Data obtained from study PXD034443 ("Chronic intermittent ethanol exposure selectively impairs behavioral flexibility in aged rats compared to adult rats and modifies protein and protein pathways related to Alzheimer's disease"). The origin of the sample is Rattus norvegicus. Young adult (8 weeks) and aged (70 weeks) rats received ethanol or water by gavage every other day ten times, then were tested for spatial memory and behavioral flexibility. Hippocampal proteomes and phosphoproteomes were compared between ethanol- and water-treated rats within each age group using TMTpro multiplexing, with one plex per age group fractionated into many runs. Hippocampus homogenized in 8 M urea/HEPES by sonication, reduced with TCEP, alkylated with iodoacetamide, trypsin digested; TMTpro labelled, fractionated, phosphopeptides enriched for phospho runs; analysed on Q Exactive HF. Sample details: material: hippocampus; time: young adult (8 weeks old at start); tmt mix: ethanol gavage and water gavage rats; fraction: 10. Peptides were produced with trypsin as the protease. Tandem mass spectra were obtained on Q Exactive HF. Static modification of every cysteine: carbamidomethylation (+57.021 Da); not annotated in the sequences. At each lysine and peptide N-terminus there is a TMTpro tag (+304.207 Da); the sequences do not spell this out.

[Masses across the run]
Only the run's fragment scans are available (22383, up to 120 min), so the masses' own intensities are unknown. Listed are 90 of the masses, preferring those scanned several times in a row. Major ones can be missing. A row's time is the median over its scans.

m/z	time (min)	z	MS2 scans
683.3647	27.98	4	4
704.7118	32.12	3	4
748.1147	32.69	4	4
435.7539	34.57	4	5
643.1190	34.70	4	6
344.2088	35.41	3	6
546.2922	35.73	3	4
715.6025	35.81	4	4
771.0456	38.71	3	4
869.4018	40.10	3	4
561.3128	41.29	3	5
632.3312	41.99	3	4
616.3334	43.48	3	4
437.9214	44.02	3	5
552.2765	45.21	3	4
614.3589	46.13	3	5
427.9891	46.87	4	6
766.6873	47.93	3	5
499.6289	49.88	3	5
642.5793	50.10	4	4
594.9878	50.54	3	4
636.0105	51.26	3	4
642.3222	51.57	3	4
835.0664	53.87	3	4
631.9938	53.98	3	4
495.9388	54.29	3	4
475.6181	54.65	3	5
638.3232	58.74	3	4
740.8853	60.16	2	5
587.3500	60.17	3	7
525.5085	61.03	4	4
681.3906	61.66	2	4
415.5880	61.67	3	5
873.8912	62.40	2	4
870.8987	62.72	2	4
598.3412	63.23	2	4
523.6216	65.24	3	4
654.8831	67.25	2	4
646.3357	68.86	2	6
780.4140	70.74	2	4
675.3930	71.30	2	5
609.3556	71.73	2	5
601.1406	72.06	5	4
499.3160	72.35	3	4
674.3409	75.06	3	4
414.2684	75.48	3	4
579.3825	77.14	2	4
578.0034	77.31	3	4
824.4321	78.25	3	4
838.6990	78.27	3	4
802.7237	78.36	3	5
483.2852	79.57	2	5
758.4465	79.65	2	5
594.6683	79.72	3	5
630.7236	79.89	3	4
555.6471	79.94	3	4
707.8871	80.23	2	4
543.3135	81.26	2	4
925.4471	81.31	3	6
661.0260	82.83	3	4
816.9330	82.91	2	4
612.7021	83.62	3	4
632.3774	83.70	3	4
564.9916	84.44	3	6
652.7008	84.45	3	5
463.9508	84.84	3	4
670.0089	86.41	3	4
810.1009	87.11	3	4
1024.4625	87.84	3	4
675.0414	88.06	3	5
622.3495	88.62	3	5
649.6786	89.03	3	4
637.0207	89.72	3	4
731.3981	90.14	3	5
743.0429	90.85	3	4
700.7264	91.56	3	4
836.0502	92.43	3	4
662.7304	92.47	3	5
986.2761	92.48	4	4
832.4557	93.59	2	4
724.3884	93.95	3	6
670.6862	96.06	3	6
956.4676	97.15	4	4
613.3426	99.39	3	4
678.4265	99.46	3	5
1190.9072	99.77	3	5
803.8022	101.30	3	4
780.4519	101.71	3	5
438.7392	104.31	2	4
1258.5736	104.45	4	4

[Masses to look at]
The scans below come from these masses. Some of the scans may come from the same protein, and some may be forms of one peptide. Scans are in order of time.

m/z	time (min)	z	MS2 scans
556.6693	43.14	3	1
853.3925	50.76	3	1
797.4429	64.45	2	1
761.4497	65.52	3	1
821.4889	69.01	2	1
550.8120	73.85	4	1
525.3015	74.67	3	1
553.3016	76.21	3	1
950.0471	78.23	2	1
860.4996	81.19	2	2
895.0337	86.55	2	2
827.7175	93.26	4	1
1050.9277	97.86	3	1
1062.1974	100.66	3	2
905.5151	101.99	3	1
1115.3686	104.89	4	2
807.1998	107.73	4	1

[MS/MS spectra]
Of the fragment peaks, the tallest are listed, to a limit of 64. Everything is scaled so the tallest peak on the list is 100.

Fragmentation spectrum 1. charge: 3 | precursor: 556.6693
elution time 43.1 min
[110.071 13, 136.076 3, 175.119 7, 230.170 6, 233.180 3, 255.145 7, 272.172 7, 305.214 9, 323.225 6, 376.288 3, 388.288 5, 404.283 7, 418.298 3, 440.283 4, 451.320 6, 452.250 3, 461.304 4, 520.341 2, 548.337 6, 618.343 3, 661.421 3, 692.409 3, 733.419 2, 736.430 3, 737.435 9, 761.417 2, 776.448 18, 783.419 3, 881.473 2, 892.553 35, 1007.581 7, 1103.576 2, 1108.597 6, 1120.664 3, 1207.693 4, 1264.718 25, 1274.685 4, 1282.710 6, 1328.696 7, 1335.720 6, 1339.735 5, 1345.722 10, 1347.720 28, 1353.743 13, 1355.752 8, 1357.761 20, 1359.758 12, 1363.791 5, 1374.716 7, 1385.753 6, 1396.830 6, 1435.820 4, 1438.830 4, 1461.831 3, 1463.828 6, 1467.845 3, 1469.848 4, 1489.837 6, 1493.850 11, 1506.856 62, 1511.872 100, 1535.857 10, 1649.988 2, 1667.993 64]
Matched peaks:
ion	m/z
y(1)	175.119
y(2)	272.172
y(5)	892.553
y(6)	1007.581
y(7)	1120.664
y(8)	1207.693
y(9)	1264.718
b(1)	404.283
b(2)	461.304
b(3)	548.337
b(4)	661.421
b(5)	776.448
b(8)	1396.830
y(2)-NH3	255.145
a(1)	376.288
a(3)	520.341
prec	1667.993
cleaved tag	305.214
Match: VGSLDTSKPR (99%)
Protein: Proton-associated sugar transporter A (Slc45a1, Q8K4S3)

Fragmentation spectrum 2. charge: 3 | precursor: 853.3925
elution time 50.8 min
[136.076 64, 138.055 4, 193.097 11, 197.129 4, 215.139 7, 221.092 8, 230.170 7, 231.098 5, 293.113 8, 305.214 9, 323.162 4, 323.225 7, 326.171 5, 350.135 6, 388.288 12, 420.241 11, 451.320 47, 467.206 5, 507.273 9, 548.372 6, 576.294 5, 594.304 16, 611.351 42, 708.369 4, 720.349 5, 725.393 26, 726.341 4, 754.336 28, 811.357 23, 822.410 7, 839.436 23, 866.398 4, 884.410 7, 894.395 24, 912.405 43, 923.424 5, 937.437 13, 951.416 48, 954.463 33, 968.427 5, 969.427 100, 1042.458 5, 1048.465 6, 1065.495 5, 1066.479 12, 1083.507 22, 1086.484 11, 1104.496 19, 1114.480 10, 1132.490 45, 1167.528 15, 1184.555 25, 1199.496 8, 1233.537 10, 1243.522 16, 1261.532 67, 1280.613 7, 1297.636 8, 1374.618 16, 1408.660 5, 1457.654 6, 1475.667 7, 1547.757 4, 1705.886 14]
Matched peaks:
ion	m/z
y(1)	451.320
y(2)	611.351
y(3)	725.393
y(4)	839.436
y(5)	954.463
y(6)	1083.507
y(7)	1184.555
y(8)	1297.636
b(1)	420.241
b(2)	507.273
b(3)	594.304
b(4)	754.336
b(5)	811.357
b(6)	912.405
b(7)	969.427
b(8)	1132.490
b(9)	1261.532
b(10)	1374.618
b(11)	1475.667
y(3)-NH3	708.369
y(4)-NH3	822.410
y(5)-NH3	937.437
y(6)-H2O	1065.495
y(6)-NH3	1066.479
y(7)-NH3	1167.528
y(8)-NH3	1280.613
y(9)-H2O	1408.660
b(3)-H2O	576.294
b(6)-H2O	894.395
b(7)-H2O	951.416
b(8)-H2O	1114.480
b(9)-H2O	1243.522
b(11)-H2O	1457.654
a(4)	726.341
a(6)	884.410
a(8)	1104.496
a(9)	1233.537
internal-GY-CO	193.097
internal-LT-H2O	197.129
internal-LT	215.139
internal-GY	221.092
internal-TE	231.098
internal-YE	293.113
internal-GYE	350.135
immonium Y	136.076
cleaved tag	305.214
Match: DSSCGTGYELTEDNNCK (99%)
Protein: Fibulin-1 (Fbln1, D3ZQ25)

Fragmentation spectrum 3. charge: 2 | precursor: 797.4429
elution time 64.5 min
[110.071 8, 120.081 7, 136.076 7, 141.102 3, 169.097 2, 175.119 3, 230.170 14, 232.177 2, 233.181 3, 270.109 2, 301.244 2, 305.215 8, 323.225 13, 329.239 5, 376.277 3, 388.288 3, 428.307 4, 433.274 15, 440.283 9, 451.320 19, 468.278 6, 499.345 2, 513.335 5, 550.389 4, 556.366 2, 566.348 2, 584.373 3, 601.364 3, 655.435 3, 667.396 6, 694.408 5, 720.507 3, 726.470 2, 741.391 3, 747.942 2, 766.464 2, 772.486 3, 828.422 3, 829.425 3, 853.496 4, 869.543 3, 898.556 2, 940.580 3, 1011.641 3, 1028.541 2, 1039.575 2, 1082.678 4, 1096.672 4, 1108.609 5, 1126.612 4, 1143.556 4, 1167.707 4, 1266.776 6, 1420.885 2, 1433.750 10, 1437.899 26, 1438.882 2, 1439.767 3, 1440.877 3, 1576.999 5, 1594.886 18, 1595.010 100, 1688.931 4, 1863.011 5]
Matched peaks:
ion	m/z
y(1)	451.320
y(2)	566.348
y(3)	667.396
y(4)	766.464
y(5)	853.496
y(6)	1039.575
y(7)	1126.612
b(1)	468.278
b(3)	741.391
b(4)	828.422
b(6)	1028.541
b(7)	1143.556
a(1)	440.283
immonium Y	136.076
cleaved tag	305.215
b(4) isotope	829.425
Match: YSWSVTDK (99%)
Protein: Spermatid perinuclear RNA-binding protein (Strbp, A0ABK0M762)

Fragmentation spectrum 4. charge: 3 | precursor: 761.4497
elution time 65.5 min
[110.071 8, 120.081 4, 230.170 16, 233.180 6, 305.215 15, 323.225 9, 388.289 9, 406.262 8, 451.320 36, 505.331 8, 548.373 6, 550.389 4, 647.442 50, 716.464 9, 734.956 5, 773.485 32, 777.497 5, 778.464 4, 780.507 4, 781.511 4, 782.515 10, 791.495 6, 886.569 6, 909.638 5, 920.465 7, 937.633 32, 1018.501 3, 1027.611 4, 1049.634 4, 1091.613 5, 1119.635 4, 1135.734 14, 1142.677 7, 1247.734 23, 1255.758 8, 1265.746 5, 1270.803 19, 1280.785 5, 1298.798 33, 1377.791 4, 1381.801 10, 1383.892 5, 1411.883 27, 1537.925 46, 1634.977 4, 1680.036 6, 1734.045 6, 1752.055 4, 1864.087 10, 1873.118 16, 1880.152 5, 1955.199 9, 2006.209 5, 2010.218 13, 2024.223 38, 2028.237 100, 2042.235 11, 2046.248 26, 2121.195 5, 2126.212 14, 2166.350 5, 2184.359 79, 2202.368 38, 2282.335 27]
Matched peaks:
ion	m/z
y(1)	451.320
y(2)	550.389
y(3)	647.442
b(1)	406.262
b(2)	505.331
b(3)	937.633
b(5)	1135.734
b(6)	1298.798
b(7)	1411.883
b(8)(2+)	734.956
y(4)-H3PO4	716.464
y(5)-H3PO4	773.485
y(6)-H3PO4	886.569
y(7)-H3PO4	1049.634
y(9)-H3PO4	1247.734
y(10)-H3PO4	1680.036
b(6)-H2O	1280.785
b(9)-H3PO4	1537.925
b(10)-H3PO4	1634.977
b(11)-H3PO4	1734.045
a(3)	909.638
a(6)	1270.803
a(7)	1383.892
prec	2282.335
cleaved tag	305.215
Match: TVKPTYIGS[+79.9663]PVK (99%)
Protein: MAP7 domain-containing protein 2 (Map7d2, D4A4L4)

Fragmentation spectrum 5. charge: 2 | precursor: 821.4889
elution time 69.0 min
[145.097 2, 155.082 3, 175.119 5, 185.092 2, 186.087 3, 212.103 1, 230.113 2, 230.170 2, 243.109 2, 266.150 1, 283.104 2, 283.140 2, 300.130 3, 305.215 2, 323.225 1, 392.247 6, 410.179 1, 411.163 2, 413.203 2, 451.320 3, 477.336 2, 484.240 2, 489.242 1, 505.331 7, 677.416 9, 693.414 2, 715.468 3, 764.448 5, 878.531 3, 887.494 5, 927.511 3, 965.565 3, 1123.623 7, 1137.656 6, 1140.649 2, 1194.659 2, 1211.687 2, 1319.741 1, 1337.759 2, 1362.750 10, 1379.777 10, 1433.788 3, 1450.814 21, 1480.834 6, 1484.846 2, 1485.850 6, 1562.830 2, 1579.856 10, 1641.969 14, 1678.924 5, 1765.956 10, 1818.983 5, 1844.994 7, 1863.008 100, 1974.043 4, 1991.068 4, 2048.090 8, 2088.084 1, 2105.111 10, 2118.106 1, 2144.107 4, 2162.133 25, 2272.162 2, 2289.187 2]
Matched peaks:
ion	m/z
y(1)	451.320
y(3)	677.416
y(4)	764.448
y(5)	927.511
y(7)	1137.656
b(1)	392.247
b(2)	505.331
b(4)	715.468
b(5)	878.531
b(6)	965.565
a(2)	477.336
prec	1641.969
cleaved tag	305.215
Match: SLPIYSPEK (90%)
Protein: Unconventional myosin-Ib (Myo1b, Q05096)

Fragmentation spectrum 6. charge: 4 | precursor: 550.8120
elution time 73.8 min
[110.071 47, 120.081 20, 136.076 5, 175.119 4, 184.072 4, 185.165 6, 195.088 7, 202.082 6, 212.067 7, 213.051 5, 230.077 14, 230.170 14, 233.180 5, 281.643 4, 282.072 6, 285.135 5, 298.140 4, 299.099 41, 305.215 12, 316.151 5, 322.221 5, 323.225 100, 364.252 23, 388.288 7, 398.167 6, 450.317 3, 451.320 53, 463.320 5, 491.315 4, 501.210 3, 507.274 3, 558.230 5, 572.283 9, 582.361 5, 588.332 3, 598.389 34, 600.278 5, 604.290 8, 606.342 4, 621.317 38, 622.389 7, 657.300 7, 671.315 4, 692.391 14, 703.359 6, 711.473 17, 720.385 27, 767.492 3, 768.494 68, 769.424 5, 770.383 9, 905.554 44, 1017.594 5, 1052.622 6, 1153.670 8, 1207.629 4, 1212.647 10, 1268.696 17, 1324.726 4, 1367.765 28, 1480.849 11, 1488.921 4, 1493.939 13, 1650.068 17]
Matched peaks:
ion	m/z
y(1)	451.320
y(2)	598.389
y(3)	711.473
y(4)	768.494
y(5)	905.554
y(6)	1052.622
y(7)	1153.670
y(8)	1268.696
y(9)	1367.765
y(10)	1480.849
b(3)	621.317
b(4)	720.385
b(3)-NH3	604.290
b(4)-NH3	703.359
a(4)	692.391
internal-HG	195.088
internal-FH	285.135
internal-VDT-H2O	298.140
internal-VDT	316.151
internal-DTFH	501.210
immonium H	110.071
immonium F	120.081
cleaved tag	305.215
Match: NDSVIVDTFHGLFK (99%)
Protein: ubiquitinyl hydrolase 1 (Usp11, A0A8L2QN44) (or a close relative)

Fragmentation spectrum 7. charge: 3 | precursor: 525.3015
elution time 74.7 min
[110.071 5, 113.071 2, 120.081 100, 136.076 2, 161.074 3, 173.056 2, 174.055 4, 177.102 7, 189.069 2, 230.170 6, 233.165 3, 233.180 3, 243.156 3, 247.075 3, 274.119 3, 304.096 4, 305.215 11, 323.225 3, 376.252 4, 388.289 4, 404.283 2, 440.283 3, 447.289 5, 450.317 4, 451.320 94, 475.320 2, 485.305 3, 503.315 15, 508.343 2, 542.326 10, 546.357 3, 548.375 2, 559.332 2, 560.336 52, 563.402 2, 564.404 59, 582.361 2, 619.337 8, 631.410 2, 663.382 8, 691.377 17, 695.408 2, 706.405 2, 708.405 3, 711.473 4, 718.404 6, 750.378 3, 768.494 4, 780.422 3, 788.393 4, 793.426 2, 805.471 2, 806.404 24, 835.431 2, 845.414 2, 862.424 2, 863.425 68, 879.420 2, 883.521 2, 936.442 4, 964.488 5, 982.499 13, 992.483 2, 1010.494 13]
Matched peaks:
ion	m/z
y(1)	451.320
y(2)	564.404
y(3)	711.473
y(4)	768.494
y(5)	883.521
b(2)	503.315
b(3)	560.336
b(4)	691.377
b(5)	806.404
b(6)	863.425
b(7)	1010.494
b(2)-H2O	485.305
b(3)-H2O	542.326
b(5)-H2O	788.393
b(6)-H2O	845.414
b(7)-H2O	992.483
a(2)	475.320
a(4)	663.382
a(6)	835.431
a(7)	982.499
internal-GM-CO	161.074
internal-DG	173.056
internal-GM	189.069
internal-MD	247.075
internal-GMD	304.096
immonium F	120.081
cleaved tag	305.215
Match: PTGMDGFLK (99%)
Protein: MAP7 domain-containing protein 2 (Map7d2, D4A4L4)

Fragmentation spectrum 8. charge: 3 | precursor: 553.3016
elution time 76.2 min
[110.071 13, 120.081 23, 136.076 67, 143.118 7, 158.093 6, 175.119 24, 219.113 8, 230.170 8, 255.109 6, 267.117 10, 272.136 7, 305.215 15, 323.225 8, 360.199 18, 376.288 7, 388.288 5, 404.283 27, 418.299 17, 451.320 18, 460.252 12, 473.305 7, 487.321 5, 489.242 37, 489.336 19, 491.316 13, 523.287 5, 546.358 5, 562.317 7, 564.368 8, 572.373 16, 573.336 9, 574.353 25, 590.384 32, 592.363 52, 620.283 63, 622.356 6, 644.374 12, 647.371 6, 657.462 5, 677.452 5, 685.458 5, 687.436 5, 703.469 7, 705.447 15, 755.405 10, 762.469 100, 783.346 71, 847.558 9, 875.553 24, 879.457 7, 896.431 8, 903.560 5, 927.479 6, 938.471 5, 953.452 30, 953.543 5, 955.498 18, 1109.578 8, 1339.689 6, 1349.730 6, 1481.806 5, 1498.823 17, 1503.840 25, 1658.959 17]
Matched peaks:
ion	m/z
y(1)	175.119
y(3)	360.199
y(4)	489.242
y(5)	620.283
y(6)	783.346
y(7)	896.431
y(8)	953.452
b(1)	404.283
b(2)	491.316
b(3)	592.363
b(4)	705.447
b(5)	762.469
b(6)	875.553
y(1)-NH3	158.093
y(2)-NH3	272.136
b(2)-H2O	473.305
b(3)-H2O	574.353
b(4)-H2O	687.436
a(1)	376.288
a(3)	564.368
a(4)	677.452
a(6)	847.558
immonium Y	136.076
cleaved tag	305.215
Match: VSTLGLYMEANR (99%)
Protein: Translation initiation factor eIF2B subunit gamma (Eif2b3, P70541)

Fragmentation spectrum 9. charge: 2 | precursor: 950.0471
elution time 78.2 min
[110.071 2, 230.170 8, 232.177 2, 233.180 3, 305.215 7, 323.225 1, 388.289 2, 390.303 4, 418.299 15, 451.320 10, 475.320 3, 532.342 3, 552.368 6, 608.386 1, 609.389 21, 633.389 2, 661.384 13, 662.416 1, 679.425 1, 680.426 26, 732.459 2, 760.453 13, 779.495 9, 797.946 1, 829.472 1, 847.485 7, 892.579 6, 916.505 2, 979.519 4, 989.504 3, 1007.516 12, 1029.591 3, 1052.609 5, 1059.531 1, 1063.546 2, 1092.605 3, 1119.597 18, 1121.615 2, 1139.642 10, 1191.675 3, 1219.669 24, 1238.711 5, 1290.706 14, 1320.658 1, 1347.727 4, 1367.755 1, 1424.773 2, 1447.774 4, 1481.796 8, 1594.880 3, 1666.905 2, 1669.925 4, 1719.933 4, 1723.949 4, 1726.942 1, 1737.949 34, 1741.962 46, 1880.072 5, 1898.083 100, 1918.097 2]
Matched peaks:
ion	m/z
y(1)	451.320
y(2)	552.368
y(3)	609.389
y(4)	680.426
y(5)	779.495
y(6)	892.579
y(7)	1052.609
y(8)	1139.642
y(9)	1238.711
y(10)	1367.755
y(11)	1424.773
y(12)	1481.796
b(1)	418.299
b(2)	475.320
b(3)	532.342
b(4)	661.384
b(5)	760.453
b(6)	847.485
b(7)	1007.516
b(9)	1219.669
b(10)	1290.706
b(11)	1347.727
y(4)-H2O	662.416
b(6)-H2O	829.472
b(7)-H2O	989.504
a(1)	390.303
a(4)	633.389
a(5)	732.459
a(7)	979.519
a(9)	1191.675
cleaved tag	305.215
Match: LGGEVSCLVAGTK (99%)
Protein: Electron transfer flavoprotein subunit alpha, mitochondrial (Etfa, P13803)

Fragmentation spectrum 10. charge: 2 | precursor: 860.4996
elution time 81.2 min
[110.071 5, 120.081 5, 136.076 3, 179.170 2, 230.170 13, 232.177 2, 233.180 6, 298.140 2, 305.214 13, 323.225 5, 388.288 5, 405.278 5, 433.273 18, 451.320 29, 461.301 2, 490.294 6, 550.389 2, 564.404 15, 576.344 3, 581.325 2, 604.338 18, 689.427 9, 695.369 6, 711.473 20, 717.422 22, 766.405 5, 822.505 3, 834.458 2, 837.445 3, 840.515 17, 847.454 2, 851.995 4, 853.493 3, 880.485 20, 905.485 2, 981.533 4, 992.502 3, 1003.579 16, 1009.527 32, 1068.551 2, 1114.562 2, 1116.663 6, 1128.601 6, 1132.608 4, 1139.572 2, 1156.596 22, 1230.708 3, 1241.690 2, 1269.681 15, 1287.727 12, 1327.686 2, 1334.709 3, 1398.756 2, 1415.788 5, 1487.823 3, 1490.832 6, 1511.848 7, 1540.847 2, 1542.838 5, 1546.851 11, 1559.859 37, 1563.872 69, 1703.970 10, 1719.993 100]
Matched peaks:
ion	m/z
y(1)	451.320
y(2)	564.404
y(3)	711.473
y(4)	840.515
y(5)	1003.579
y(6)	1116.663
y(7)	1230.708
y(8)	1287.727
b(1)	433.273
b(2)	490.294
b(3)	604.338
b(4)	717.422
b(5)	880.485
b(6)	1009.527
b(7)	1156.596
b(8)	1269.681
y(4)-H2O	822.505
b(6)-NH3	992.502
b(7)-NH3	1139.572
a(1)	405.278
a(3)	576.344
a(4)	689.427
a(6)	981.533
a(7)	1128.601
a(8)	1241.690
prec-NH3(2+)	851.995
prec	1719.993
immonium F	120.081
immonium Y	136.076
cleaved tag	305.214
Match: QGNLYEFLK (99%)
Protein: 5'-nucleotidase domain containing 3 (Nt5dc3, D3ZAI6)

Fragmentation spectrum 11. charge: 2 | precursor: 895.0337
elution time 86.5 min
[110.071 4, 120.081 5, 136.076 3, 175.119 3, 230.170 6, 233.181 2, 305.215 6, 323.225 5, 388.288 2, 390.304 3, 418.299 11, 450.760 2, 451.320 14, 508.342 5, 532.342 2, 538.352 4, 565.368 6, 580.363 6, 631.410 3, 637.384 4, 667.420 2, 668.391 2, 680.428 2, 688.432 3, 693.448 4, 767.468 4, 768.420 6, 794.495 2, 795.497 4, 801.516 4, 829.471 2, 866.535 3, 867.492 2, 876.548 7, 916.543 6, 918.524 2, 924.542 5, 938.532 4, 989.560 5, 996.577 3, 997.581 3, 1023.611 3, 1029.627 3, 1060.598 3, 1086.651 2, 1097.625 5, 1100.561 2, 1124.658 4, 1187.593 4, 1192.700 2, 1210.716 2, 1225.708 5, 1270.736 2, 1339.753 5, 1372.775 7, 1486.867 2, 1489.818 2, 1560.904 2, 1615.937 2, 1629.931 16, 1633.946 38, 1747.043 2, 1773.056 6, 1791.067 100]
Matched peaks:
ion	m/z
y(1)	451.320
y(2)	580.363
y(3)	693.448
y(4)	794.495
b(1)	418.299
b(2)	565.368
b(4)	767.468
b(5)	866.535
a(1)	390.304
immonium F	120.081
cleaved tag	305.215
Match: LFTTVETLEK (90%)
Protein: ubiquitinyl hydrolase 1 (Usp11, A0A8L2QN44)

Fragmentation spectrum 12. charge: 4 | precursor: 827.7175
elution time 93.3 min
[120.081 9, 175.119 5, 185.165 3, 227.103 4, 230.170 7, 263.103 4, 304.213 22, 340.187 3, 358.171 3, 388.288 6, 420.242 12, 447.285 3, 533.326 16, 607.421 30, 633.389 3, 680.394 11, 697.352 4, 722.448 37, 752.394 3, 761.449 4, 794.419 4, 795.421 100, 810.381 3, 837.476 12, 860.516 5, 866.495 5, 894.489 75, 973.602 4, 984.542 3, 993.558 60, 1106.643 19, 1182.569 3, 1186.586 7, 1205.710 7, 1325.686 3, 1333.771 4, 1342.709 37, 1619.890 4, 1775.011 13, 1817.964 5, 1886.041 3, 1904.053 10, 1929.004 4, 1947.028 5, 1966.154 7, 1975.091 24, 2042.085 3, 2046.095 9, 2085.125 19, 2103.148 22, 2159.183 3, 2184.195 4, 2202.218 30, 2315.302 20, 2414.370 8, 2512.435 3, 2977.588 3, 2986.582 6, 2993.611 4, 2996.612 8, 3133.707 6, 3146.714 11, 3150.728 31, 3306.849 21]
Matched peaks:
ion	m/z
y(1)	175.119
y(2)	607.421
y(2)(2+)	304.213
y(3)	722.448
y(4)	837.476
y(5)	984.542
y(8)	1342.709
y(9)	1775.011
y(10)	1904.053
y(11)	1975.091
y(12)	2103.148
y(13)	2202.218
y(14)	2315.302
y(15)	2414.370
b(1)	420.242
b(2)	533.326
b(3)	680.394
b(4)	795.421
b(5)	894.489
b(6)	993.558
b(7)	1106.643
b(8)	1205.710
b(9)	1333.771
b(12)	1966.154
y(8)-NH3	1325.686
y(10)-H2O	1886.041
y(12)-H2O	2085.125
y(13)-H2O	2184.195
a(5)	866.495
internal-FD	263.103
internal-AEK	633.389
internal-QAEK	761.449
immonium F	120.081
Match: DLFDVVIVQAEKPNFFN[+0.9840]DKR (99%)
Protein: 5'-nucleotidase domain containing 3 (Nt5dc3, D3ZAI6)

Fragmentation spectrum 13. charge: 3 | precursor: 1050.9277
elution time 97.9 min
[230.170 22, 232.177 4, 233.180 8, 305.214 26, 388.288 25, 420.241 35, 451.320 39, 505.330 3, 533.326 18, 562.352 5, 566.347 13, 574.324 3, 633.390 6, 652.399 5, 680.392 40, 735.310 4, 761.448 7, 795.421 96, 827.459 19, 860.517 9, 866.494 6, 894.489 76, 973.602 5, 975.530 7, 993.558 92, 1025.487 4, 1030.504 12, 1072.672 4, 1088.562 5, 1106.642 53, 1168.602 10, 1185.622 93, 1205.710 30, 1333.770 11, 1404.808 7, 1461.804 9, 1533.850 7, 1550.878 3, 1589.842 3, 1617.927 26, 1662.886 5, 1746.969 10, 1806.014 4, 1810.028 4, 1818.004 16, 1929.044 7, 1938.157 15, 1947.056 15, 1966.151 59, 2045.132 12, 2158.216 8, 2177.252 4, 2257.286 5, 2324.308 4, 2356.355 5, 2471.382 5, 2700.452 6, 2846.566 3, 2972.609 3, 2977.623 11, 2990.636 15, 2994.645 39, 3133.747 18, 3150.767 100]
Compared with scan 12, this peptide measures about 157.08 Da lighter. The peaks in common include that scan's b(3), b(4), b(5), b(6), b(7), b(8), b(9) and b(12). Moved by the same mass: scan 12's y(5) to 827.459 (y(4) here), y(8) to 1185.622 (y(7) here), y(9) to 1617.927 (y(8) here), y(10) to 1746.969 (y(9) here), y(11) to 1818.004 (y(10) here).
Matched peaks:
ion	m/z
y(1)	451.320
y(2)	566.347
y(4)	827.459
y(6)	1088.562
y(7)	1185.622
y(8)	1617.927
y(9)	1746.969
y(10)	1818.004
y(12)	2045.132
y(13)	2158.216
y(14)	2257.286
y(15)	2356.355
b(1)	420.241
b(2)	533.326
b(3)	680.392
b(4)	795.421
b(5)	894.489
b(6)	993.558
b(7)	1106.642
b(8)	1205.710
b(9)	1333.770
b(10)	1404.808
b(11)	1533.850
b(12)	1966.151
b(14)	2177.252
b(15)	2324.308
b(16)	2471.382
b(18)	2700.452
y(7)-NH3	1168.602
y(11)-NH3	1929.044
a(2)	505.330
a(3)	652.399
a(5)	866.494
a(12)	1938.157
prec	3150.767
internal-EK	562.352
internal-AEK	633.390
internal-PNFFND	735.310
internal-QAEK	761.448
cleaved tag	305.214
Match: DLFDVVIVQAEKPNFFNDK (99%)
Protein: 5'-nucleotidase domain containing 3 (Nt5dc3, D3ZAI6)

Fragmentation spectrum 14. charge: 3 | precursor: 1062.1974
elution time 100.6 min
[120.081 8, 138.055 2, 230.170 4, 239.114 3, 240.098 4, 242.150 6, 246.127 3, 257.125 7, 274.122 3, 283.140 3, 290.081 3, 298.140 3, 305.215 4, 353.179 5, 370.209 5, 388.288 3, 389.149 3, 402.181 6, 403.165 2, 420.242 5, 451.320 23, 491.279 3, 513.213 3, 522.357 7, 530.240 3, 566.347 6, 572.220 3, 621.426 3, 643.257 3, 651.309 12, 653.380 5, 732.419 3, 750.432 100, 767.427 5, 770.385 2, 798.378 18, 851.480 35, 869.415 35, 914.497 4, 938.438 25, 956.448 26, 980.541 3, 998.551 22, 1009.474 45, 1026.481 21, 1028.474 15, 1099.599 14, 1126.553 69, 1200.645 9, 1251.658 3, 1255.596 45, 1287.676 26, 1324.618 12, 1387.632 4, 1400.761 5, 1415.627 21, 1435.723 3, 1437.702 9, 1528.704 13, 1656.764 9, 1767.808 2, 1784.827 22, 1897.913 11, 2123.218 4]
Matched peaks:
ion	m/z
y(1)	451.320
y(2)	566.347
y(3)	653.380
y(4)	750.432
y(5)	851.480
y(6)	998.551
y(7)	1099.599
y(8)	1200.645
y(9)	1287.676
y(10)	1400.761
b(1)	420.242
b(2)	491.279
b(3)	651.309
b(4)	798.378
b(5)	869.415
b(6)	956.448
b(8)	1126.553
b(9)	1255.596
b(10)	1415.627
b(11)	1528.704
b(12)	1656.764
b(13)	1784.827
b(14)	1897.913
y(4)-H2O	732.419
y(6)-H2O	980.541
b(6)-H2O	938.438
b(7)-H2O	1009.474
b(13)-NH3	1767.808
a(4)	770.385
a(10)	1387.632
internal-LQ	242.150
internal-CL-CO	246.127
internal-QQ	257.125
internal-CL	274.122
internal-EC	290.081
internal-LQQ	370.209
internal-VEC	389.149
internal-CLQ	402.181
internal-ECL	403.165
internal-CLQQ	530.240
immonium F	120.081
cleaved tag	305.215
Match: DACFASAVECLQQISTTFTPSDK (99%)
Protein: Alsin (Als2, P0C5Y8)

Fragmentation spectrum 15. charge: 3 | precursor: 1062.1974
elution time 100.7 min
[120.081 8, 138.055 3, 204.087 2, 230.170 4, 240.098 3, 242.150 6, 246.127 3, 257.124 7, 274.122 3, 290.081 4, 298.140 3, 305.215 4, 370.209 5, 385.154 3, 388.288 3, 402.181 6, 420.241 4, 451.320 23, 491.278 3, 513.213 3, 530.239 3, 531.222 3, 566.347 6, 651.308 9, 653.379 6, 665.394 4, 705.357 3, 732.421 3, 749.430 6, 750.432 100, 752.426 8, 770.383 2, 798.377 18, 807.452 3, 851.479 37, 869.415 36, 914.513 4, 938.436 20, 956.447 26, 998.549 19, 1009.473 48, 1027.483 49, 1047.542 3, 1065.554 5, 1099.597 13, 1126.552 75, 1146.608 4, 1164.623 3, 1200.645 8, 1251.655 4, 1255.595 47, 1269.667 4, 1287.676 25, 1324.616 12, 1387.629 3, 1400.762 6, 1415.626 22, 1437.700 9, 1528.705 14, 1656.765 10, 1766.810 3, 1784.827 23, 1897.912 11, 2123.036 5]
The same precursor as scan 14 and at about the same time. Recurring here: scan 14's y(3), y(4), y(5), y(6), y(7), y(8), y(9) and y(10).
Matched peaks:
ion	m/z
y(1)	451.320
y(2)	566.347
y(3)	653.379
y(4)	750.432
y(5)	851.479
y(6)	998.549
y(7)	1099.597
y(8)	1200.645
y(9)	1287.676
y(10)	1400.762
b(1)	420.241
b(2)	491.278
b(3)	651.308
b(4)	798.377
b(5)	869.415
b(6)	956.447
b(7)	1027.483
b(8)	1126.552
b(9)	1255.595
b(10)	1415.626
b(11)	1528.705
b(12)	1656.765
b(13)	1784.827
b(14)	1897.912
y(4)-H2O	732.421
y(9)-H2O	1269.667
b(6)-H2O	938.436
b(7)-H2O	1009.473
b(13)-H2O	1766.810
a(4)	770.383
a(10)	1387.629
internal-LQ	242.150
internal-CL-CO	246.127
internal-QQ	257.124
internal-CL	274.122
internal-EC	290.081
internal-LQQ	370.209
internal-CLQ	402.181
internal-CLQQ	530.239
internal-ECLQ	531.222
immonium F	120.081
cleaved tag	305.215
Match: DACFASAVECLQQISTTFTPSDK (99%)
Protein: Alsin (Als2, P0C5Y8)

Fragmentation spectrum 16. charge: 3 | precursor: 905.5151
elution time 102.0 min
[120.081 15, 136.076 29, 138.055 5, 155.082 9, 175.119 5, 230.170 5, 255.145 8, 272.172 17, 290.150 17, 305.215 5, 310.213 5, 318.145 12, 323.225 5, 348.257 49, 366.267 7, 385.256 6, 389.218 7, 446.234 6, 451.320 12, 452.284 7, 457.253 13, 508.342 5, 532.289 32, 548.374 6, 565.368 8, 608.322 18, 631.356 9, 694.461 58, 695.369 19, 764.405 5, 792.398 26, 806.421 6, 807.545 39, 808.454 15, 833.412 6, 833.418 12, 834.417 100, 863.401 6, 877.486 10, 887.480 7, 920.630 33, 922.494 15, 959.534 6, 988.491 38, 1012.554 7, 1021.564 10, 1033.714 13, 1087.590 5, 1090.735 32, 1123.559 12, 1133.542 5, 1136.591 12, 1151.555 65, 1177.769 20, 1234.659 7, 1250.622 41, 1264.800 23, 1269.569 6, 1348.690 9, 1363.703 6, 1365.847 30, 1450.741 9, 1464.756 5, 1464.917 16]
Matched peaks:
ion	m/z
y(1)	175.119
y(2)	272.172
y(3)	385.256
y(6)	694.461
y(7)	807.545
y(8)	920.630
y(9)	1033.714
y(10)	1090.735
y(11)	1177.769
y(12)	1264.800
y(13)	1365.847
y(14)	1464.917
b(3)	608.322
b(5)	834.417
b(7)	988.491
b(8)	1151.555
b(9)	1250.622
b(11)	1450.741
y(2)-NH3	255.145
b(8)-H2O	1133.542
a(5)	806.421
a(8)	1123.559
internal-PG	155.082
internal-LPV	310.213
internal-PGY	318.145
immonium Y	136.076
cleaved tag	305.215
Match: SESPEPGYVVTSSGLLLPVLLPR (99%)
Protein: Alsin (Als2, P0C5Y8)

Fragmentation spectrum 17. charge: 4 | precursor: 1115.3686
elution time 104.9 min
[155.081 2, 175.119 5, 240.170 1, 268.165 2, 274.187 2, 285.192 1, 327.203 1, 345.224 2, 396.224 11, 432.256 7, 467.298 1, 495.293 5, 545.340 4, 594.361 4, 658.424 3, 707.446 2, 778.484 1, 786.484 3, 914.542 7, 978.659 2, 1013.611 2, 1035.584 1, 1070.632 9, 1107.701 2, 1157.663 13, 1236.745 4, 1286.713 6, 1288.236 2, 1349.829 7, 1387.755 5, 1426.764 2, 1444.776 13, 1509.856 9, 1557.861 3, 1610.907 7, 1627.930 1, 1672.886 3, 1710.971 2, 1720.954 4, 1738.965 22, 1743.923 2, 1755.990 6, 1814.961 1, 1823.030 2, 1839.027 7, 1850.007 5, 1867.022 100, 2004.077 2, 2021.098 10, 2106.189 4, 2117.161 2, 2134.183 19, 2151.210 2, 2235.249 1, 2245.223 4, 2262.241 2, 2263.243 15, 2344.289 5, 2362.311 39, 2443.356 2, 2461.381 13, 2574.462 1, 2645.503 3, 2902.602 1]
Matched peaks:
ion	m/z
y(1)	175.119
y(2)	274.187
y(3)	345.224
y(4)	432.256
y(5)	545.340
y(6)	658.424
y(7)	786.484
y(8)	914.542
y(9)	1013.611
y(10)	1070.632
y(11)	1157.663
y(12)	1286.713
y(13)	1387.755
y(14)	1444.776
y(15)	1557.861
y(16)	1672.886
y(17)	1743.923
y(18)	1814.961
b(3)	978.659
b(4)	1107.701
b(5)	1236.745
b(6)	1349.829
b(7)	1509.856
b(8)	1610.907
b(9)	1738.965
b(10)	1867.022
b(12)	2021.098
b(13)	2134.183
b(14)	2262.241
y(14)-H2O	1426.764
b(9)-H2O	1720.954
b(10)-NH3	1850.007
b(12)-NH3	2004.077
b(13)-NH3	2117.161
b(14)-NH3	2245.223
b(15)-NH3	2344.289
b(16)-NH3	2443.356
a(9)	1710.971
a(10)	1839.027
a(13)	2106.189
internal-PG	155.081
internal-PGL	268.165
internal-QVV	327.203
internal-QPGL	396.224
internal-PGLQV	495.293
internal-PGLQVV	594.361
Match: QLKEELCTQQPGLQVVLAAADLGTESGVQQLLSAVR (99%)
Protein: Sepiapterin reductase (Spr, P18297)

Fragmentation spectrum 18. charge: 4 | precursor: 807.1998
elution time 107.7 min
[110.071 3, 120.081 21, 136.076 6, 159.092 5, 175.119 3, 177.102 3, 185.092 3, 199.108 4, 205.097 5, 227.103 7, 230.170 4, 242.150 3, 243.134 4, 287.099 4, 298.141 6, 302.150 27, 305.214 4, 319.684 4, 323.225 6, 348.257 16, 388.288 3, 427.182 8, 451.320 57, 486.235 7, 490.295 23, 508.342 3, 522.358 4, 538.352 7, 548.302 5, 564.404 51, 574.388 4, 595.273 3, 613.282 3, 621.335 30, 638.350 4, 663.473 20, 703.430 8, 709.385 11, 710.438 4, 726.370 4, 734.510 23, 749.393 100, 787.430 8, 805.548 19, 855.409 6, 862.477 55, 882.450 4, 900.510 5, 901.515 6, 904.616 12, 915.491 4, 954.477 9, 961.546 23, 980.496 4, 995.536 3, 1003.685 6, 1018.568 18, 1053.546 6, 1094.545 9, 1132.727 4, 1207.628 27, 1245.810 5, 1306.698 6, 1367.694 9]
Matched peaks:
ion	m/z
y(1)	451.320
y(2)	564.404
y(3)	663.473
y(4)	734.510
y(5)	805.548
y(6)	904.616
y(7)	1003.685
y(8)	1132.727
y(9)	1245.810
b(2)	490.295
b(3)	621.335
b(4)	749.393
b(5)	862.477
b(6)	961.546
b(7)	1018.568
b(10)	1367.694
internal-GF-CO	177.102
internal-PE-CO	199.108
internal-GF	205.097
internal-PE	227.103
internal-QI	242.150
internal-LE	243.134
internal-PEA	298.141
internal-PEAE	427.182
internal-PEAESV	613.282
immonium F	120.081
cleaved tag	305.214
Match: NAMQIVGFSDPEAESVLEVVAAVLK at M+1 (99%)
Protein: Unconventional myosin-Ib (Myo1b, Q05096)

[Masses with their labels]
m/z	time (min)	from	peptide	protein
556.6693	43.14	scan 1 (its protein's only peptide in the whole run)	VGSLDTSKPR	Slc45a1 (rests on one peptide)
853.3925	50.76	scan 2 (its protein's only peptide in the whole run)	DSSCGTGYELTEDNNCK	Fbln1 (rests on one peptide)
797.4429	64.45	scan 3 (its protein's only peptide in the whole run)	YSWSVTDK	Strbp (rests on one peptide)
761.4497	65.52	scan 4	TVKPTYIGS[+79.9663]PVK	Map7d2
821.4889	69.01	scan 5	SLPIYSPEK	Myo1b
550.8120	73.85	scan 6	NDSVIVDTFHGLFK	Usp11 (or a close relative)
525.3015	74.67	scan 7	PTGMDGFLK	Map7d2
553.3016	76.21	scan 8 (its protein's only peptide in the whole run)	VSTLGLYMEANR	Eif2b3 (rests on one peptide)
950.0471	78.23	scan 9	LGGEVSCLVAGTK	Etfa
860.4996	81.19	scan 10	QGNLYEFLK	Nt5dc3
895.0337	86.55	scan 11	LFTTVETLEK	Usp11
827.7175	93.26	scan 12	DLFDVVIVQAEKPNFFN[+0.9840]DKR	Nt5dc3
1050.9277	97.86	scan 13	DLFDVVIVQAEKPNFFNDK	Nt5dc3
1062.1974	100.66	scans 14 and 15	DACFASAVECLQQISTTFTPSDK	Als2
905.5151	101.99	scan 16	SESPEPGYVVTSSGLLLPVLLPR	Als2
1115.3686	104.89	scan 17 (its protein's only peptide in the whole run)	QLKEELCTQQPGLQVVLAAADLGTESGVQQLLSAVR	Spr (rests on one peptide)
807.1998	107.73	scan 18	NAMQIVGFSDPEAESVLEVVAAVLK at M+1	Myo1b

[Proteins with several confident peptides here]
- Scans 4 and 7: 2 peptides of MAP7 domain-containing protein 2 (Map7d2, D4A4L4). These scans cover residues 46-54 and 333-344 of its 763 residues.
- Scans 5 and 18: 2 peptides of Unconventional myosin-Ib (Myo1b, Q05096). These scans cover residues 60-68 and 256-280 of its 1136 residues.
- Scans 6 and 11: 2 peptides of ubiquitinyl hydrolase 1 (Usp11, A0A8L2QN44). These scans cover residues 893-906 and 1241-1250 of its 1416 residues. 1 of the peptides could also come from a close relative.
- Scans 10, 12 and 13: 3 peptides of 5'-nucleotidase domain containing 3 (Nt5dc3, D3ZAI6). These scans cover residues 318-337 and 365-373 of its 546 residues.
- Scans 14, 15 and 16: 2 peptides of Alsin (Als2, P0C5Y8). These scans cover residues 1456-1478 and 1543-1565 of its 1651 residues.